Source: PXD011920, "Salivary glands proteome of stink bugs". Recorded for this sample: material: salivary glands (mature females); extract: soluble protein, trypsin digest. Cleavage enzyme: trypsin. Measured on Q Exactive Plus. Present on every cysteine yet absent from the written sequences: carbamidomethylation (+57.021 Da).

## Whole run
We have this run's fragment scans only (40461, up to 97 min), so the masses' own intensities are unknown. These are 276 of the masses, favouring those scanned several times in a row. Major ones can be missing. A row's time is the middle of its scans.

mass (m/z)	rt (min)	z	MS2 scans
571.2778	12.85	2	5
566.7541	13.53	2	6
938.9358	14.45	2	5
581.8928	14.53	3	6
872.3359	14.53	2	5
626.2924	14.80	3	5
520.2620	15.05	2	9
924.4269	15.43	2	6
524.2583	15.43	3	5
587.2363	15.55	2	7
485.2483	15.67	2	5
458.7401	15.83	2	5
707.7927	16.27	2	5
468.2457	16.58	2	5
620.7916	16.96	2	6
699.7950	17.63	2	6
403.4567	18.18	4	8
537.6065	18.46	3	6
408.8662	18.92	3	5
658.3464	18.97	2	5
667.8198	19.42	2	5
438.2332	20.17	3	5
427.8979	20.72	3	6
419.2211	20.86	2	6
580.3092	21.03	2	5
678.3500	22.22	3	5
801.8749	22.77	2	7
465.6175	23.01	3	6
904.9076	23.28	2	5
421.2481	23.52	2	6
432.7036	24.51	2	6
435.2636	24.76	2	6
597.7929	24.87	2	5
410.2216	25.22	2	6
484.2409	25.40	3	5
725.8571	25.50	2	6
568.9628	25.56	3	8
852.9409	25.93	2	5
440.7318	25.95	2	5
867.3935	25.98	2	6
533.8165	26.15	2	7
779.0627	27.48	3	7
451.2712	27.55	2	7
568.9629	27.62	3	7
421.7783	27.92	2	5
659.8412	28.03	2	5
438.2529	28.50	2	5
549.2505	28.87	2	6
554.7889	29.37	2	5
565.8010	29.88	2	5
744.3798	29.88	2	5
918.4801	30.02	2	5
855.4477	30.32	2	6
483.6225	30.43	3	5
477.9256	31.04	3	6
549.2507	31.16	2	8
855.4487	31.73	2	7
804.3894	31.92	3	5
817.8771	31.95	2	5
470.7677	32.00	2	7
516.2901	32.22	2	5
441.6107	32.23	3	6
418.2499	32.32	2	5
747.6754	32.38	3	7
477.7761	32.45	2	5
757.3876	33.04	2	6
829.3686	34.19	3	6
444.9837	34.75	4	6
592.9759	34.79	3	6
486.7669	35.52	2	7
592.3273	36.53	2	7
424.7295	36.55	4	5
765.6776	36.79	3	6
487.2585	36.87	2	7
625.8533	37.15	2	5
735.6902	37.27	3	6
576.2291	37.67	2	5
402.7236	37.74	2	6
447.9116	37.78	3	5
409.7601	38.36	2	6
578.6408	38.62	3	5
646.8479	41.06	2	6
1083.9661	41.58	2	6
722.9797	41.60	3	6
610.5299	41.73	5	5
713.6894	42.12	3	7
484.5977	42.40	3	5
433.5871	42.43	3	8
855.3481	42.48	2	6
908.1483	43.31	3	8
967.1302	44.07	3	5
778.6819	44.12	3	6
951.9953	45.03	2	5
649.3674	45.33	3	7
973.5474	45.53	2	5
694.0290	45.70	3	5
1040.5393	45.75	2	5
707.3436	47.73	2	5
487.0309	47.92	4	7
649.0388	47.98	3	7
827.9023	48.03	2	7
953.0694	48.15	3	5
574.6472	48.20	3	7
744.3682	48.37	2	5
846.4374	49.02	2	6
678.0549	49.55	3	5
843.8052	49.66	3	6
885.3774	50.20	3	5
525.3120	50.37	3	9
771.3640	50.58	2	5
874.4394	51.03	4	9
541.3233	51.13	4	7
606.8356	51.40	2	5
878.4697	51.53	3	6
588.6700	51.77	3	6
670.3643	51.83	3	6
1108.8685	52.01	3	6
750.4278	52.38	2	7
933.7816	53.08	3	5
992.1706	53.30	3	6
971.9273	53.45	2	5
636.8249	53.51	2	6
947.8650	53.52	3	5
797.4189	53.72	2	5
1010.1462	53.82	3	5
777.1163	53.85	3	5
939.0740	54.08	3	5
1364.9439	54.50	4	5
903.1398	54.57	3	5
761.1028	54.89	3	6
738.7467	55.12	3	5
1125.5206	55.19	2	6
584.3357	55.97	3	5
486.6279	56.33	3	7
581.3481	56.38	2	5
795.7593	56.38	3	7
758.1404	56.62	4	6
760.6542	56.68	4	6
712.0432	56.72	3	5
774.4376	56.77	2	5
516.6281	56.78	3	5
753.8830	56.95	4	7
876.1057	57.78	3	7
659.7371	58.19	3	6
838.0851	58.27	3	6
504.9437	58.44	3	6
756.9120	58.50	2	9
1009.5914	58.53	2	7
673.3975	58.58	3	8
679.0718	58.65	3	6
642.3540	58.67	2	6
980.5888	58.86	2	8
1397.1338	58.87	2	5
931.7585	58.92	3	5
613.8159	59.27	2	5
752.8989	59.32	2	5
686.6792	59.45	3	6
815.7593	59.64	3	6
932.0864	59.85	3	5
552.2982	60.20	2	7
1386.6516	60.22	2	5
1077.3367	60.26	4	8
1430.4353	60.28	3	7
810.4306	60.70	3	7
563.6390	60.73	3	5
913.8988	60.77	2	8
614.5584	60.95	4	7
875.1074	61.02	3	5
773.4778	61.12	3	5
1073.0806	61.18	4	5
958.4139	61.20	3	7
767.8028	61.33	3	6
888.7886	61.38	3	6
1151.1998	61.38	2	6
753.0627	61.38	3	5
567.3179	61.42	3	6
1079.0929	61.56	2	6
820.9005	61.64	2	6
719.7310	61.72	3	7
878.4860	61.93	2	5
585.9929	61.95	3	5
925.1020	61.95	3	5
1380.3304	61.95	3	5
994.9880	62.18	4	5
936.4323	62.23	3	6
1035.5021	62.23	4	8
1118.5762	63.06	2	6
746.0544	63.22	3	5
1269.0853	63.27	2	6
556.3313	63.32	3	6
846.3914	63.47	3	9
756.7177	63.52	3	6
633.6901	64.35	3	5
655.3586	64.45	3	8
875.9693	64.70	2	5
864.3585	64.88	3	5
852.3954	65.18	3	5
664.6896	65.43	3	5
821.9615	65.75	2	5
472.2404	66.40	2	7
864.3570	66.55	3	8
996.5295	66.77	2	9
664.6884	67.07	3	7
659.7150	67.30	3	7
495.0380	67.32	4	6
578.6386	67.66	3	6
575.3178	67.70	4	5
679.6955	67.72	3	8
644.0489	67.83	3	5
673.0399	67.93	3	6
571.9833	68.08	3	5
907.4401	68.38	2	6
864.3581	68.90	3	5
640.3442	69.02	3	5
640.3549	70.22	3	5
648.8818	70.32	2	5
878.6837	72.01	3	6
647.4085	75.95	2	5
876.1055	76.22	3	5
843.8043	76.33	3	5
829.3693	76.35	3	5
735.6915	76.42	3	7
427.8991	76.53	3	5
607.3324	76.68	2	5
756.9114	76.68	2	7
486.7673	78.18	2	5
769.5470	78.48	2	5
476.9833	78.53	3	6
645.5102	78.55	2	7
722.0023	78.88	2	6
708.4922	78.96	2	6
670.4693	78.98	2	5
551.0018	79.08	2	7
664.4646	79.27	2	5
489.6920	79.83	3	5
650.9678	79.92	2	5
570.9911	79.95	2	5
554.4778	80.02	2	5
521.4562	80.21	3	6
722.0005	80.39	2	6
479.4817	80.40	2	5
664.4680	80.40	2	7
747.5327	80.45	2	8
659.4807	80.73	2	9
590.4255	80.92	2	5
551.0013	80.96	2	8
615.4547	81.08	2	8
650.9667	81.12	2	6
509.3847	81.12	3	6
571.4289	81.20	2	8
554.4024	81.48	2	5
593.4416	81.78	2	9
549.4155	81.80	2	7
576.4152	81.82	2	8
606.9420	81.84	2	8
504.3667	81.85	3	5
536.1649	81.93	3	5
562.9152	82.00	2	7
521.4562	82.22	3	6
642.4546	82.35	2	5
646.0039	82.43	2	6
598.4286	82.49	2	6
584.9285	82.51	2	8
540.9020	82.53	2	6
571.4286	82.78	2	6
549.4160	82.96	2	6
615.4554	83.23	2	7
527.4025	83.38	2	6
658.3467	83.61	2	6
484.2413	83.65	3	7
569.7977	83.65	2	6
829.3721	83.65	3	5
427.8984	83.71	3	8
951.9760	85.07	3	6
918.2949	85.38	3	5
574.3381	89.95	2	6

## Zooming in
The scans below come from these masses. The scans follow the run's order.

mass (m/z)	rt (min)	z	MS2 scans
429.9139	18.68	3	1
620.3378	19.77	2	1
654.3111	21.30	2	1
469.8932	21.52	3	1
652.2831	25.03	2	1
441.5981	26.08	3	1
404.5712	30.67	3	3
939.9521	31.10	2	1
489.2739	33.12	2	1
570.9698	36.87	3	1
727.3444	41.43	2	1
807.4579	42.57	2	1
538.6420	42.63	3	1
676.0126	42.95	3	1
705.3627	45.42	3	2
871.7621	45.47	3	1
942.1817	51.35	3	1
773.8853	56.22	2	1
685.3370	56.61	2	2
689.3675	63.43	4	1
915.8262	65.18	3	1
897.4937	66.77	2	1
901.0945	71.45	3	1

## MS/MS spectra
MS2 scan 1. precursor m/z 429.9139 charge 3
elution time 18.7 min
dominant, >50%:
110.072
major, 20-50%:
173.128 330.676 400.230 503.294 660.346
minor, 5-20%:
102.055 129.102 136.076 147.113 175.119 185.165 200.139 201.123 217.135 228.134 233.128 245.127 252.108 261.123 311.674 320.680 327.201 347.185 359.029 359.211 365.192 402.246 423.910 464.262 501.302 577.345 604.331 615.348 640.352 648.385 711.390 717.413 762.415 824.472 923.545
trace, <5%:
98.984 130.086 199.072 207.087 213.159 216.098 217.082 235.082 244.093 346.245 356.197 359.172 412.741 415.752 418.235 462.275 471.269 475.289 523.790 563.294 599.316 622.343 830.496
Annotation: 110.07 is imm H, 175.12 is y1, 185.17 is internal IV-CO, 200.14 is internal NI-CO, 213.16 is internal IV, 216.10 is internal TN, 228.13 is internal NI, 235.08 is b2-NH3, 252.11 is b2, 311.67 is y5-H2O^2+, 320.68 is y5^2+, 327.20 is internal NIV, 347.19 is b3-H2O, 356.20 is y6^2+, 365.19 is b3, 402.25 is y3, 412.74 is y7^2+, 423.91 is precursor-H2O^3+, 462.28 is y8^2+, 464.26 is b4, 503.29 is y4, 577.35 is b5, 622.34 is y5-H2O, 640.35 is y5, 648.39 is b6, 711.39 is y6, 824.47 is y7, 923.55 is y8
Possible identities:
1) HNIVLAHTNLR, probability 99%

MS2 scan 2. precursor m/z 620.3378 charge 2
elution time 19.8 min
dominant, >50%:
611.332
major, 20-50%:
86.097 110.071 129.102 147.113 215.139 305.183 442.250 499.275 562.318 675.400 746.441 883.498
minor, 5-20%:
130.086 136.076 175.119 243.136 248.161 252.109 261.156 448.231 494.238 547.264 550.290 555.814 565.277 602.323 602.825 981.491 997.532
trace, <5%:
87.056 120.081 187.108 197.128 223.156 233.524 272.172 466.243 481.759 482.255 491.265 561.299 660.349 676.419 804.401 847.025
Annotation: 86.10 is imm L/I, 87.06 is imm N, 110.07 is imm H, 129.10 is y1-H2O, 130.09 is y1-NH3, 147.11 is y1, 215.14 is a2, 243.14 is b2, 248.16 is y2, 252.11 is internal NH, 305.18 is y3, 442.25 is y9^2+, 466.24 is a4, 494.24 is b4, 499.28 is y10^2+, 547.26 is b5-H2O, 555.81 is y11^2+, 562.32 is y6, 565.28 is b5, 611.33 is precursor-H2O^2+, 660.35 is b6-H2O, 675.40 is y7, 746.44 is y8, 804.40 is b8-H2O, 883.50 is y9, 997.53 is y10
Possible identities:
1) ELNHAISGLGTK, probability 99%

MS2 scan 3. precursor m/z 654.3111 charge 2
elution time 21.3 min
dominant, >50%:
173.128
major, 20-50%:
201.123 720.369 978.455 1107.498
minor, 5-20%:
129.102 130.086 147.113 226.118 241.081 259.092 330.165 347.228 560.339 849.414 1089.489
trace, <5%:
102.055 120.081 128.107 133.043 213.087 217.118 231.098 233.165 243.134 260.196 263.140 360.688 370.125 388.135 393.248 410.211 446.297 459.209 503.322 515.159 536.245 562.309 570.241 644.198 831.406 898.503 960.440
Annotation: 102.06 is imm E, 129.10 is y1-H2O, 130.09 is y1-NH3, 133.04 is imm C(cam), 147.11 is y1, 173.13 is a2, 201.12 is b2, 231.10 is internal EE-CO, 241.08 is internal EE-H2O, 243.13 is internal IE, 259.09 is internal EE, 260.20 is y2, 330.17 is b3, 347.23 is y3, 360.69 is y7^2+, 370.13 is internal EEE-H2O, 388.14 is internal EEE, 446.30 is y4, 459.21 is b4, 503.32 is y5, 560.34 is y6, 570.24 is b5-H2O, 720.37 is y7, 831.41 is y8-H2O, 849.41 is y8, 960.44 is y9-H2O, 978.46 is y9, 1089.49 is y10-H2O, 1107.50 is y10
Possible identities:
1) SIEEECGGVSIK, probability 99%

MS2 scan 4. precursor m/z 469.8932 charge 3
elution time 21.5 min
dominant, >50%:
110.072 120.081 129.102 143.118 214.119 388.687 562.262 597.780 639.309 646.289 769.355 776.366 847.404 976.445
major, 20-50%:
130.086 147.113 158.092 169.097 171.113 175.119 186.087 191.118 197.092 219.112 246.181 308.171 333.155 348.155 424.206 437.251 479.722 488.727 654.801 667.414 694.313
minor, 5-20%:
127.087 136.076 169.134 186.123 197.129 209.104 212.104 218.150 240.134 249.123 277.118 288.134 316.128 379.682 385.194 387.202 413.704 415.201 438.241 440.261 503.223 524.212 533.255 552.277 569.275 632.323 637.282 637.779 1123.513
Annotation: 110.07 is imm H, 120.08 is imm F, 136.08 is imm Y, 158.09 is y1-NH3, 175.12 is y1, 186.09 is internal NA, 186.12 is a2, 191.12 is internal AF-CO, 197.09 is b2-NH3, 209.10 is internal AH, 214.12 is b2, 219.11 is internal AF, 249.12 is internal FE-CO, 277.12 is internal FE, 333.16 is internal NAF, 348.16 is internal AFE, 379.68 is y6-H2O^2+, 388.69 is y6^2+, 415.20 is b4-NH3, 424.21 is y7^2+, 437.25 is y3, 479.72 is y8-H2O^2+, 488.73 is y8^2+, 552.28 is y4, 562.26 is y9^2+, 597.78 is y10^2+, 639.31 is y5, 646.29 is y11-NH3^2+, 654.80 is y11^2+, 769.36 is b7, 776.37 is y6, 847.40 is y7, 976.45 is y8, 1123.51 is y9
Possible identities:
1) VNAFEAHSDYVR, probability 99%

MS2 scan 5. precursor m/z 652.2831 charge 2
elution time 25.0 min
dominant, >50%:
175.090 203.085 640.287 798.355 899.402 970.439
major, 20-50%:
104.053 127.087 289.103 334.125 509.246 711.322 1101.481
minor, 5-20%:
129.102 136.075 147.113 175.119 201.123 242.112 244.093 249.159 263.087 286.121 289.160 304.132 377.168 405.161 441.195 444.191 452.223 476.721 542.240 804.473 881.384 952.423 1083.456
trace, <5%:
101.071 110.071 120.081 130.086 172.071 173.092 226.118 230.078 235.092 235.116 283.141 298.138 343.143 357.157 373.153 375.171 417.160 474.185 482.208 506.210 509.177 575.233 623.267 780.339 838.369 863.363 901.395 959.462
Annotation: 104.05 is imm M, 136.08 is imm Y, 173.09 is internal AT, 175.09 is a2, 175.12 is y1, 203.09 is b2, 235.09 is internal MM-CO, 263.09 is internal MM, 286.12 is internal MAT-H2O, 289.16 is y3, 304.13 is internal MAT, 334.13 is b3, 377.17 is a4, 405.16 is b4, 441.20 is y9-H2O^2+, 452.22 is y4, 476.72 is y10-H2O^2+, 506.21 is b5, 509.25 is y5, 542.24 is y11-H2O^2+, 575.23 is b6-H2O, 640.29 is y6, 711.32 is y7, 780.34 is y8-H2O, 798.36 is y8, 881.38 is y9-H2O, 899.40 is y9, 952.42 is y10-H2O, 970.44 is y10, 1101.48 is y11
Possible identities:
1) AMMATSAMGYGGR, probability 99%

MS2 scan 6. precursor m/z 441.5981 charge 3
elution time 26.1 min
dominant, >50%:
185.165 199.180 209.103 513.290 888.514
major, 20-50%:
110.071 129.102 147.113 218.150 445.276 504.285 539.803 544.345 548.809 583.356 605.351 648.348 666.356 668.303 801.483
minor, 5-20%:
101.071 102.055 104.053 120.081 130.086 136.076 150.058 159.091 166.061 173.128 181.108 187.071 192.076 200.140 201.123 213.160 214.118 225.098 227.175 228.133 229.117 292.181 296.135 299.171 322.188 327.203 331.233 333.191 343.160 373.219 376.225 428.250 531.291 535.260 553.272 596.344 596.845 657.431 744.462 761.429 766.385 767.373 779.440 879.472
Annotation: 110.07 is imm H, 129.10 is y1-H2O, 130.09 is y1-NH3, 147.11 is y1, 181.11 is internal AH-CO, 185.17 is internal LV-CO, 199.18 is a2, 200.14 is y2-H2O, 201.12 is y2-NH3, 209.10 is internal AH, 213.16 is internal LV, 214.12 is internal VN, 218.15 is y2, 225.10 is internal HS, 227.18 is b2, 228.13 is internal NL, 296.14 is internal AHS, 299.17 is internal NLA, 322.19 is internal IAH, 327.20 is internal LVN, 331.23 is y3, 428.25 is y4-NH3, 445.28 is y4, 513.29 is y10^2+, 539.80 is y11-H2O^2+, 544.35 is y5, 548.81 is y11^2+, 596.34 is y12-H2O^2+, 596.85 is y12-H2O^2+ iso1, 605.35 is y12^2+, 648.35 is b7-H2O, 657.43 is y6, 666.36 is b7, 744.46 is y7, 761.43 is b8-H2O, 779.44 is b8, 801.48 is y8, 888.51 is y9
Possible identities:
1) LIAHSGSLVNLAK, probability 99%

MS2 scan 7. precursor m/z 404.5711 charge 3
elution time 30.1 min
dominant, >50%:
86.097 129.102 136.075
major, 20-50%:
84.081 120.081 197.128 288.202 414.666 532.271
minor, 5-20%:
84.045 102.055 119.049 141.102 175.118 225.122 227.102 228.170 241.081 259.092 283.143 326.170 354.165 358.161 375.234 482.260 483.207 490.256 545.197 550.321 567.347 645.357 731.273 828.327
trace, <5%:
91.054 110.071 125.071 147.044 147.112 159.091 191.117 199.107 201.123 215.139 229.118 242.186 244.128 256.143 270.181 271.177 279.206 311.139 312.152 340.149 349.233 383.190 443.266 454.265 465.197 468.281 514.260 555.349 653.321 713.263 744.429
Annotation: 84.05 is imm E-H2O, 84.08 is imm K-NH3, 86.10 is imm L/I, 102.06 is imm E, 175.12 is y1, 242.19 is b2, 271.18 is y2-NH3, 288.20 is y2, 326.17 is internal PEV, 340.15 is internal LED-H2O, 358.16 is internal LED, 454.27 is internal KPEV, 468.28 is b4, 514.26 is y4-H2O, 532.27 is y4, 550.32 is b5-NH3, 567.35 is b5, 645.36 is y5, 744.43 is y6
Possible identities:
1) LKPEVLEDLR, probability 99%

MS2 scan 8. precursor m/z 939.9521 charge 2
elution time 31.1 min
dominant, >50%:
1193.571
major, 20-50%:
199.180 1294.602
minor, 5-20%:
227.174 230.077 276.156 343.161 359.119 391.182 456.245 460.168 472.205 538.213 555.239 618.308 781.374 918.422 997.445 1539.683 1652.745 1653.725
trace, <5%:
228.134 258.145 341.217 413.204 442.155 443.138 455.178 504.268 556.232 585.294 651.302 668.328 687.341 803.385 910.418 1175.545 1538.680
Annotation: 199.18 is a2, 227.17 is b2, 228.13 is internal LN, 230.08 is internal ND, 258.15 is y2-H2O, 276.16 is y2, 341.22 is b3, 343.16 is internal LND, 359.12 is internal NDE, 391.18 is y3, 413.20 is internal PVSE, 456.25 is b4, 460.17 is internal NDET, 472.21 is internal LNDE, 504.27 is y4, 585.29 is b5, 618.31 is y5, 668.33 is b6-H2O, 781.37 is y6, 910.42 is y7, 997.45 is y8, 1175.55 is y10-H2O, 1193.57 is y10, 1294.60 is y11, 1538.68 is y13, 1539.68 is y13 iso1, 1652.75 is y14
Possible identities:
1) ILNDETPVSEYNIDEK, probability 99%

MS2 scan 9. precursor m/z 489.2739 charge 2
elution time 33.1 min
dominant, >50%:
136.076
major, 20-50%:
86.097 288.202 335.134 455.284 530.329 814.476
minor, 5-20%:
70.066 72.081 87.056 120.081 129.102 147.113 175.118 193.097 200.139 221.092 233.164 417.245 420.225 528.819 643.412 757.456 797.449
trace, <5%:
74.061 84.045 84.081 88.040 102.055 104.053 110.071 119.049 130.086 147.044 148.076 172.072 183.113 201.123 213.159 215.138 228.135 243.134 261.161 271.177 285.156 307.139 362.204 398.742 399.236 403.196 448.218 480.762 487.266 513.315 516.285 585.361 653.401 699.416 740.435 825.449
Annotation: 84.05 is imm E-H2O, 86.10 is imm L/I, 87.06 is imm N, 102.06 is imm E, 136.08 is imm Y, 172.07 is internal GN, 175.12 is y1, 193.10 is a2, 200.14 is internal NI-CO, 215.14 is internal LE-CO, 221.09 is b2, 228.14 is internal NI, 243.13 is internal LE, 271.18 is y2-NH3, 285.16 is internal GNI, 288.20 is y2, 307.14 is a3, 335.13 is b3, 399.24 is y3-H2O, 417.25 is y3, 420.23 is a4, 448.22 is b4, 480.76 is precursor-NH3^2+, 530.33 is y4, 643.41 is y5, 740.44 is y6-NH3, 757.46 is y6, 797.45 is y7-NH3, 814.48 is y7
Possible identities:
1) YGNILEIR, probability 99%

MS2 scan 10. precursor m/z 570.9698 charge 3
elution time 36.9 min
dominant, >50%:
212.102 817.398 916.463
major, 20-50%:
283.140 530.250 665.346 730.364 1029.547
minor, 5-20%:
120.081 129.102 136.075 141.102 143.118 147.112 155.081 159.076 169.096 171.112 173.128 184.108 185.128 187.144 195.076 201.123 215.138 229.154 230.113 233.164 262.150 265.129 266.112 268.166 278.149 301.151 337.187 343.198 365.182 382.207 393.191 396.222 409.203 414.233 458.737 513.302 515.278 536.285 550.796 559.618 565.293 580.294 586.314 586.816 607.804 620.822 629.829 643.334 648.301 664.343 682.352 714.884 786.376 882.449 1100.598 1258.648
Annotation: 141.10 is internal PA-CO, 143.12 is internal AV-CO, 159.08 is internal AS, 169.10 is internal PA, 171.11 is internal AV, 173.13 is internal SL-CO, 184.11 is a2, 185.13 is internal AL, 195.08 is b2-NH3, 201.12 is internal SL, 212.10 is b2, 230.11 is internal ASA, 262.15 is y2, 265.13 is b3-H2O, 266.11 is b3-NH3, 268.17 is internal PAV, 283.14 is b3, 301.15 is internal ASAA, 343.20 is internal SAAL, 365.18 is b4-NH3, 382.21 is b4, 393.19 is y3, 409.20 is y7^2+, 458.74 is y8^2+, 515.28 is y9^2+, 530.25 is y4, 550.80 is y10^2+, 565.29 is precursor-NH3^3+, 586.31 is y11^2+, 586.82 is y11^2+ iso1, 620.82 is y12-H2O^2+, 629.83 is y12^2+, 643.33 is y5, 664.34 is b8-H2O, 665.35 is y13^2+, 682.35 is b8, 714.88 is y14^2+, 730.36 is y6, 817.40 is y7, 916.46 is y8, 1029.55 is y9, 1258.65 is y12
Possible identities:
1) NPAVASAALVSSLHMSR, probability 99%

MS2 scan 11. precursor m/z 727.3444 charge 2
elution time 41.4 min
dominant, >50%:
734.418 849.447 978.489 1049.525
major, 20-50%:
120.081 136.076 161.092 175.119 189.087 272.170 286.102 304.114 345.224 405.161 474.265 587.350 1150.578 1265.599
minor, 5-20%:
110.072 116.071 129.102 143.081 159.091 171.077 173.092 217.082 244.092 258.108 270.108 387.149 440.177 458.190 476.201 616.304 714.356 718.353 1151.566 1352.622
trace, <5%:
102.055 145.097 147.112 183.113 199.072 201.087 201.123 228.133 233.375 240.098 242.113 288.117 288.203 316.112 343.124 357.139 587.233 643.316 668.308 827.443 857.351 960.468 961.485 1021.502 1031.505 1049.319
Annotation: 102.06 is imm E, 120.08 is imm F, 145.10 is internal TA-CO, 161.09 is a2, 171.08 is b2-H2O, 173.09 is internal TA, 175.12 is y1, 189.09 is b2, 199.07 is internal DT-H2O, 201.09 is internal AE, 217.08 is internal DT, 270.11 is internal DTA-H2O, 286.10 is b3-H2O, 288.12 is internal DTA, 288.20 is y2, 304.11 is b3, 316.11 is internal AED, 345.22 is y3, 387.15 is b4-H2O, 405.16 is b4, 458.19 is b5-H2O, 474.27 is y4, 476.20 is b5, 587.23 is b6-H2O, 587.35 is y5, 668.31 is y12-NH3^2+, 734.42 is y6, 849.45 is y7, 978.49 is y8, 1049.53 is y9, 1150.58 is y10, 1265.60 is y11, 1352.62 is y12
Possible identities:
1) TSDTAEDFIEGLR, probability 99%

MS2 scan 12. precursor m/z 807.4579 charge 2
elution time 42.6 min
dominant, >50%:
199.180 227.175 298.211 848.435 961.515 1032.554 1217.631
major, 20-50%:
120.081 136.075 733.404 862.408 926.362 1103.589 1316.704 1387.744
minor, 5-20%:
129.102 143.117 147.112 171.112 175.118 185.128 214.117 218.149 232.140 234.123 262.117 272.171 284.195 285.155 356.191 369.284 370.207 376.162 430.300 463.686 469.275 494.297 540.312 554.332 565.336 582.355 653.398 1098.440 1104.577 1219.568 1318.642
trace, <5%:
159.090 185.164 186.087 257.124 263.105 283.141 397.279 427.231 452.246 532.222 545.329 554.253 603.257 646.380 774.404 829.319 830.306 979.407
Annotation: 129.10 is y1-H2O, 143.12 is internal AV-CO, 147.11 is y1, 171.11 is internal AV, 185.13 is internal LA, 186.09 is internal NA, 199.18 is a2, 214.12 is internal VN, 218.15 is y2, 227.18 is b2, 257.12 is internal NAA, 284.20 is internal LAV, 285.16 is internal AVN, 298.21 is b3, 356.19 is internal AVNA, 369.28 is a4, 370.21 is internal NAAL, 397.28 is b4, 430.30 is y4, 494.30 is b5-NH3, 545.33 is y5, 565.34 is b6-NH3, 582.36 is b6, 646.38 is y6, 653.40 is b7, 733.40 is y7, 848.44 is y8, 961.52 is y9, 1032.55 is y10, 1103.59 is y11, 1217.63 is y12, 1316.70 is y13, 1387.74 is y14
Possible identities:
1) ILAVNAALDSTDLVAK, probability 99%

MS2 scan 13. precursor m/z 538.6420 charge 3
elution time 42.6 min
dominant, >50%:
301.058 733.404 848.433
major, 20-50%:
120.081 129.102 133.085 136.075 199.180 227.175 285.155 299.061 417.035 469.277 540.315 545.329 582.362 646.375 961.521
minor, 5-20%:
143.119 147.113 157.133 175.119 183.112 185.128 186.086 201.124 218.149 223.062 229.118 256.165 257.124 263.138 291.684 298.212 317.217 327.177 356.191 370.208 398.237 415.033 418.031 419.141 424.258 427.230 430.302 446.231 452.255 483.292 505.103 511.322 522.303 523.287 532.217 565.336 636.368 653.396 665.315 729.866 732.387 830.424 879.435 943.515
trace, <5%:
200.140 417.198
Same neutral mass as scan 12, at another charge and at about the same time. Recurring here: that scan's y1, y2, y4, y5, y6, y7, y8 and y9.
Annotation: 129.10 is y1-H2O, 147.11 is y1, 157.13 is internal LA-CO, 185.13 is internal LA, 186.09 is internal NA, 199.18 is a2, 200.14 is y2-H2O, 201.12 is y2-NH3, 218.15 is y2, 227.18 is b2, 229.12 is internal LD, 256.17 is internal AAL, 257.12 is internal NAA, 285.16 is internal AVN, 298.21 is b3, 317.22 is y3, 356.19 is internal AVNA, 370.21 is internal NAAL, 398.24 is internal LAVN, 417.20 is internal LDST, 419.14 is internal DSTD, 430.30 is y4, 511.32 is b5, 545.33 is y5, 565.34 is b6-NH3, 582.36 is b6, 636.37 is b7-NH3, 646.38 is y6, 653.40 is b7, 733.40 is y7, 830.42 is y8-H2O, 848.43 is y8, 943.52 is y9-H2O, 961.52 is y9
Possible identities:
1) ILAVNAALDSTDLVAK, probability 99%

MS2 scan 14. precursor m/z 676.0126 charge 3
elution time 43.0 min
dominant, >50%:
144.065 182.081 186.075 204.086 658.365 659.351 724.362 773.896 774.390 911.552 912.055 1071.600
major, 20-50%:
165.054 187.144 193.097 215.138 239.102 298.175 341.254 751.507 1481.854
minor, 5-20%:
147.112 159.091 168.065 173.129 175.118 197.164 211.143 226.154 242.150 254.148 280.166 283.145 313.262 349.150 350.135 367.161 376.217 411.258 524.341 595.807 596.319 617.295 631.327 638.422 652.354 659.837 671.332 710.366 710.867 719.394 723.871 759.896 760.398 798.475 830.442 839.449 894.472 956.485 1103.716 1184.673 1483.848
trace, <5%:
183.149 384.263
Annotation: no assignments
Possible identities: not identified

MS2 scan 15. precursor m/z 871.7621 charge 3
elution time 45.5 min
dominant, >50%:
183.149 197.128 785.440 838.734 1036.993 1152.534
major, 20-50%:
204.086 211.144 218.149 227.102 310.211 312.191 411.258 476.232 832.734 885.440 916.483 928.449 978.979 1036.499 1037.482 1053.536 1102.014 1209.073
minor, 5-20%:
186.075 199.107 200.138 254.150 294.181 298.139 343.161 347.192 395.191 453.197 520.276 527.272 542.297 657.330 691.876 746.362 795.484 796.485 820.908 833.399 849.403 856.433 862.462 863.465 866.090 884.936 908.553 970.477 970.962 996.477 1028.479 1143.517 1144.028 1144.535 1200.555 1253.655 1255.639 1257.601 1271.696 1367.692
Annotation: 183.15 is internal PI-CO, 197.13 is b2, 200.14 is y2-H2O, 211.14 is internal PI, 218.15 is y2, 294.18 is internal PIT-H2O, 310.21 is b3, 312.19 is internal PIT, 347.19 is y3, 411.26 is b4, 476.23 is y4, 527.27 is y9^2+, 542.30 is b5, 657.33 is b6, 785.44 is y7, 820.91 is y14^2+, 838.73 is y23^3+, 849.40 is b16^2+, 856.43 is y15^2+, 866.09 is precursor-NH3^3+, 884.94 is y16^2+, 885.44 is y16^2+ iso1, 916.48 is y8, 928.45 is y17^2+, 970.48 is y18-NH3^2+, 978.98 is y18^2+, 1036.50 is y19^2+, 1036.99 is y19^2+ iso1, 1053.54 is y9, 1102.01 is y20^2+, 1143.52 is y21-H2O^2+, 1144.03 is y21-NH3^2+, 1144.54 is y21-NH3^2+ iso1, 1152.53 is y21^2+, 1200.56 is y22-NH3^2+, 1209.07 is y22^2+, 1253.66 is y11, 1257.60 is y23^2+, 1367.69 is y12
Possible identities:
1) VPITMDTSGACLNSLHMPLVEEAK, probability 99%

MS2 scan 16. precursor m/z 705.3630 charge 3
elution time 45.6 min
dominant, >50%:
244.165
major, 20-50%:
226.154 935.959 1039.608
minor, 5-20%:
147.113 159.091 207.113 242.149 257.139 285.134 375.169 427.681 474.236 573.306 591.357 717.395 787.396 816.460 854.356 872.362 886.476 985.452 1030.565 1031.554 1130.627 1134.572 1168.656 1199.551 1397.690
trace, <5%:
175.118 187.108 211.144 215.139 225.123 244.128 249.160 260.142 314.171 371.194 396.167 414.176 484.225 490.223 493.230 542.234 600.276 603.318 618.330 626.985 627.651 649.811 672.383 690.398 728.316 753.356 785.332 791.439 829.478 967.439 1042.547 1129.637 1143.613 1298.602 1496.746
Annotation: 147.11 is y1, 159.09 is imm W, 226.15 is y2-H2O, 244.13 is internal KD, 244.17 is y2, 257.14 is a2, 260.14 is internal MK, 285.13 is b2, 314.17 is internal VDV, 375.17 is internal MKD, 396.17 is b3-H2O, 414.18 is b3, 427.68 is b7-H2O^2+, 474.24 is internal VMKD, 484.23 is b8-H2O^2+, 493.23 is b8^2+, 542.23 is b4, 600.28 is b10^2+, 618.33 is y5, 649.81 is b11^2+, 717.40 is y6, 728.32 is b5, 785.33 is b6, 816.46 is y7, 854.36 is b7-H2O, 872.36 is b7, 935.96 is b16^2+, 967.44 is b8-H2O, 985.45 is b8, 1030.57 is y9, 1129.64 is y10, 1199.55 is b10, 1298.60 is b11, 1397.69 is b12, 1496.75 is b13
Possible identities:
1) HFEQWGSIVDVVVMKDPK, probability 99%
Another precursor seems to contribute: LQEPILLLGEER (2+), giving 175.12 is y1, 242.15 is b2, 371.19 is b3, 490.22 is y4, 829.48 is y7, 1039.61 is y9, 1168.66 is y10

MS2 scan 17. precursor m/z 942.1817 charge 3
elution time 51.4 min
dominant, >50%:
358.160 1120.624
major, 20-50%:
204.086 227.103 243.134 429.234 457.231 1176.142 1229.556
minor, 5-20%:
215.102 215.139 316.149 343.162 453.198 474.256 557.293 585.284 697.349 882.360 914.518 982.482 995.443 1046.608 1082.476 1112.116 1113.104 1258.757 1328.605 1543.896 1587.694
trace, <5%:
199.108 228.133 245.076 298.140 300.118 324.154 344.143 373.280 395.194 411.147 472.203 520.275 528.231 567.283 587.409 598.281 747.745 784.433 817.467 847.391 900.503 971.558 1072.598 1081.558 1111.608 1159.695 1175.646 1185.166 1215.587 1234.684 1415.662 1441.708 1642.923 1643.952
Annotation: 215.10 is internal DV, 215.14 is a2, 228.13 is internal VQ, 243.13 is b2, 245.08 is internal ED, 298.14 is internal SDL-H2O, 300.12 is internal PSD, 316.15 is internal SDL, 343.16 is internal DVQ, 344.14 is internal EDV, 358.16 is b3, 373.28 is y3, 429.23 is a4, 457.23 is b4, 472.20 is internal EDVQ, 557.29 is a5, 567.28 is b5-H2O, 585.28 is b5, 587.41 is y5, 598.28 is internal PSDLGQ, 817.47 is y7, 914.52 is y17^2+, 1046.61 is y9, 1111.61 is y21-H2O^2+, 1112.12 is y21-NH3^2+, 1120.62 is y21^2+, 1159.70 is y10, 1175.65 is y22-H2O^2+, 1176.14 is y22-NH3^2+, 1258.76 is y11, 1543.90 is y14
Possible identities:
1) LEDVQPSDLGQVGEVVITKDDTLLLK, probability 90%

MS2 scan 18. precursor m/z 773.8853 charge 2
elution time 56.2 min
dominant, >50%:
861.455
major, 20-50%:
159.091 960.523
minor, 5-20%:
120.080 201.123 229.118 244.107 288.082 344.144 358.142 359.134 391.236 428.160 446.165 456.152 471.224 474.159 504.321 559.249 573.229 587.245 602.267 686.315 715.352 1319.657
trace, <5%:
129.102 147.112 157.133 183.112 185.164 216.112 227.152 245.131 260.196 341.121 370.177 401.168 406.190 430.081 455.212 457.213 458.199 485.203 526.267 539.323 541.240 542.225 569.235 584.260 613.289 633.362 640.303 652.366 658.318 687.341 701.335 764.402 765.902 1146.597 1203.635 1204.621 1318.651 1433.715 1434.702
Annotation: 129.10 is y1-H2O, 147.11 is y1, 159.09 is imm W, 201.12 is a2, 216.11 is internal GW-CO, 229.12 is b2, 244.11 is internal GW, 245.13 is internal IM, 260.20 is y2, 288.08 is internal DDG, 344.14 is b3, 358.14 is internal PME, 359.13 is internal DGW, 391.24 is y3, 401.17 is b4, 457.21 is internal VPME, 458.20 is internal DGWV, 471.22 is internal PMEI, 474.16 is internal DDGW, 504.32 is y4, 559.25 is a5, 569.24 is b5-H2O, 587.25 is b5, 602.27 is internal PMEIM, 633.36 is y5, 658.32 is a6, 686.32 is b6, 715.35 is internal PMEIML, 764.40 is y6, 861.46 is y7, 960.52 is y8, 1146.60 is y9, 1318.65 is y11
Possible identities:
1) LDDGWVPMEIMLK, probability 99%

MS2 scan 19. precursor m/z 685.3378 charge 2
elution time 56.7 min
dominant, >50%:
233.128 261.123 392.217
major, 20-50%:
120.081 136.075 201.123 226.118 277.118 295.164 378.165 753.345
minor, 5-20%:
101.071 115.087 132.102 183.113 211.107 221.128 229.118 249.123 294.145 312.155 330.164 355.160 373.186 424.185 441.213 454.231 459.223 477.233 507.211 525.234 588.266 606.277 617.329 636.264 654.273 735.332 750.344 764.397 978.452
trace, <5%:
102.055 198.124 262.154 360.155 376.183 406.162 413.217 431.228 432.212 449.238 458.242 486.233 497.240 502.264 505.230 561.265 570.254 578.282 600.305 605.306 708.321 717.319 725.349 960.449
Annotation: 101.07 is imm Q, 102.06 is a1, 120.08 is imm F, 132.10 is y1, 136.08 is imm Y, 198.12 is internal PQ-CO, 201.12 is a2, 211.11 is b2-H2O, 221.13 is internal TF-CO, 226.12 is internal PQ, 229.12 is b2, 233.13 is internal PY-CO, 249.12 is internal TF, 261.12 is internal PY, 277.12 is internal FE, 295.16 is y2, 312.16 is b3-H2O, 330.16 is b3, 360.16 is internal TFE-H2O, 373.19 is internal FPQ, 378.17 is internal TFE, 392.22 is y3, 424.19 is internal FEF, 449.24 is a4, 459.22 is b4-H2O, 477.23 is b4, 486.23 is internal PQPY, 502.26 is y4-H2O, 525.23 is internal TFEF, 578.28 is a5, 588.27 is b5-H2O, 600.31 is y5-NH3, 606.28 is b5, 617.33 is y5, 725.35 is a6, 735.33 is b6-H2O, 753.35 is b6, 764.40 is y6, 960.45 is b8-H2O, 978.45 is b8
Possible identities:
1) EVTFEFPQPYL, probability 75%
2) EVTFEFPQPYI, probability 25%

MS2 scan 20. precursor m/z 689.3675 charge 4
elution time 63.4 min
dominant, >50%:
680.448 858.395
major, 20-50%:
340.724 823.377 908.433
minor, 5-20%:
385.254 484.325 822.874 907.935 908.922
Annotation: 340.72 is y6^2+, 385.25 is y3, 484.33 is y4, 680.45 is y6, 822.87 is b15^2+, 823.38 is b15^2+ iso1, 858.40 is b16^2+, 907.94 is b17^2+
Possible identities:
1) AAAEHYGIFDHLFGDAVFLPVVPLR, probability 90%

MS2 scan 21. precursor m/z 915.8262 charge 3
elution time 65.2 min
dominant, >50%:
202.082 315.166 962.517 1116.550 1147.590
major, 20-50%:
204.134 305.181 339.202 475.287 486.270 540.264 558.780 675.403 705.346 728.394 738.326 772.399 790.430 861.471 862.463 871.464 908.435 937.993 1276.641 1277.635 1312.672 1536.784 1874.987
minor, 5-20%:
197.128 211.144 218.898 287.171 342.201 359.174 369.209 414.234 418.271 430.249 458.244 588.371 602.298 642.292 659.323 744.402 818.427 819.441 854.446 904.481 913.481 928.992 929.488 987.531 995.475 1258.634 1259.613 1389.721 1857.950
Annotation: 197.13 is internal VP, 202.08 is b2, 204.13 is y2, 211.14 is internal PL, 287.17 is a3, 305.18 is y3, 315.17 is b3, 339.20 is internal PLQ, 359.17 is internal GMGI, 414.23 is b4, 418.27 is y4, 475.29 is y5, 486.27 is internal PLQF, 588.37 is y6, 602.30 is b6, 642.29 is b7-NH3, 659.32 is b7, 675.40 is y7, 728.39 is internal PLQFLE, 744.40 is a8, 772.40 is b8, 854.45 is b9-NH3, 871.46 is b9, 928.99 is y18-H2O^2+, 929.49 is y18-NH3^2+, 937.99 is y18^2+, 962.52 is y10, 987.53 is y19^2+, 1147.59 is y12, 1258.63 is y13-H2O, 1259.61 is y13-NH3, 1276.64 is y13, 1277.64 is y13 iso1, 1389.72 is y14, 1536.78 is y15, 1857.95 is y18-NH3, 1874.99 is y18
Possible identities:
1) SNLVGMGIVPLQFLEGQSAESLGLTGK, probability 90%

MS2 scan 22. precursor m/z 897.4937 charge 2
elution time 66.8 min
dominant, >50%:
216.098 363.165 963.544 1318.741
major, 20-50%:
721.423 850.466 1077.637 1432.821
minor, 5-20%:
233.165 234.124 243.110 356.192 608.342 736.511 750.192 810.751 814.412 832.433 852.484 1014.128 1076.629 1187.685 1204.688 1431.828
Annotation: 216.10 is b2, 243.11 is internal NQ, 356.19 is internal INQ, 363.17 is b3, 608.34 is y5, 721.42 is y6, 814.41 is b7-NH3, 850.47 is y7, 963.54 is y8, 1076.63 is y9, 1187.69 is y10-NH3, 1204.69 is y10, 1318.74 is y11, 1431.83 is y12
Possible identities:
1) TNFINQLLELNSFLK, probability 99%

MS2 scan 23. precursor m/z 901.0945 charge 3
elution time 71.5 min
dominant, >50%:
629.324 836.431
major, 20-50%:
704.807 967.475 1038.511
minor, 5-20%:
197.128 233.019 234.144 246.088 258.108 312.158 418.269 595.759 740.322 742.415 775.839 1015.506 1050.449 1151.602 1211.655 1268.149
Annotation: 234.14 is y2, 246.09 is b2, 258.11 is internal GEA, 418.27 is y4, 836.43 is y8, 967.48 is y9, 1038.51 is y10, 1050.45 is b9, 1151.60 is y11
Possible identities:
1) MNLYQDDAVTGEAAAIAMGMVMLASK, probability 90%

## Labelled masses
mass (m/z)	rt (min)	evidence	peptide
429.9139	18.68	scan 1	HNIVLAHTNLR
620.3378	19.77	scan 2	ELNHAISGLGTK
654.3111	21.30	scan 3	SIEEECGGVSIK
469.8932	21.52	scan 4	VNAFEAHSDYVR
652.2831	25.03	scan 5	AMMATSAMGYGGR
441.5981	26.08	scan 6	LIAHSGSLVNLAK
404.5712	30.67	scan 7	LKPEVLEDLR
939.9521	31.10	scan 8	ILNDETPVSEYNIDEK
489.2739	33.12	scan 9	YGNILEIR
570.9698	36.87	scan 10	NPAVASAALVSSLHMSR
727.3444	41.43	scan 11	TSDTAEDFIEGLR
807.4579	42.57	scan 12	ILAVNAALDSTDLVAK
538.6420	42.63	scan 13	ILAVNAALDSTDLVAK
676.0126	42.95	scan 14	not assigned
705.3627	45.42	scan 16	HFEQWGSIVDVVVMKDPK
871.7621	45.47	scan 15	VPITMDTSGACLNSLHMPLVEEAK
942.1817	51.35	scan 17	LEDVQPSDLGQVGEVVITKDDTLLLK
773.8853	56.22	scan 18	LDDGWVPMEIMLK
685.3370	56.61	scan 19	EVTFEFPQPYL (I or L uncertain)
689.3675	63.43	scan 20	AAAEHYGIFDHLFGDAVFLPVVPLR
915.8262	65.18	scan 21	SNLVGMGIVPLQFLEGQSAESLGLTGK
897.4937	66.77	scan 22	TNFINQLLELNSFLK
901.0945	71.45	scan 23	MNLYQDDAVTGEAAAIAMGMVMLASK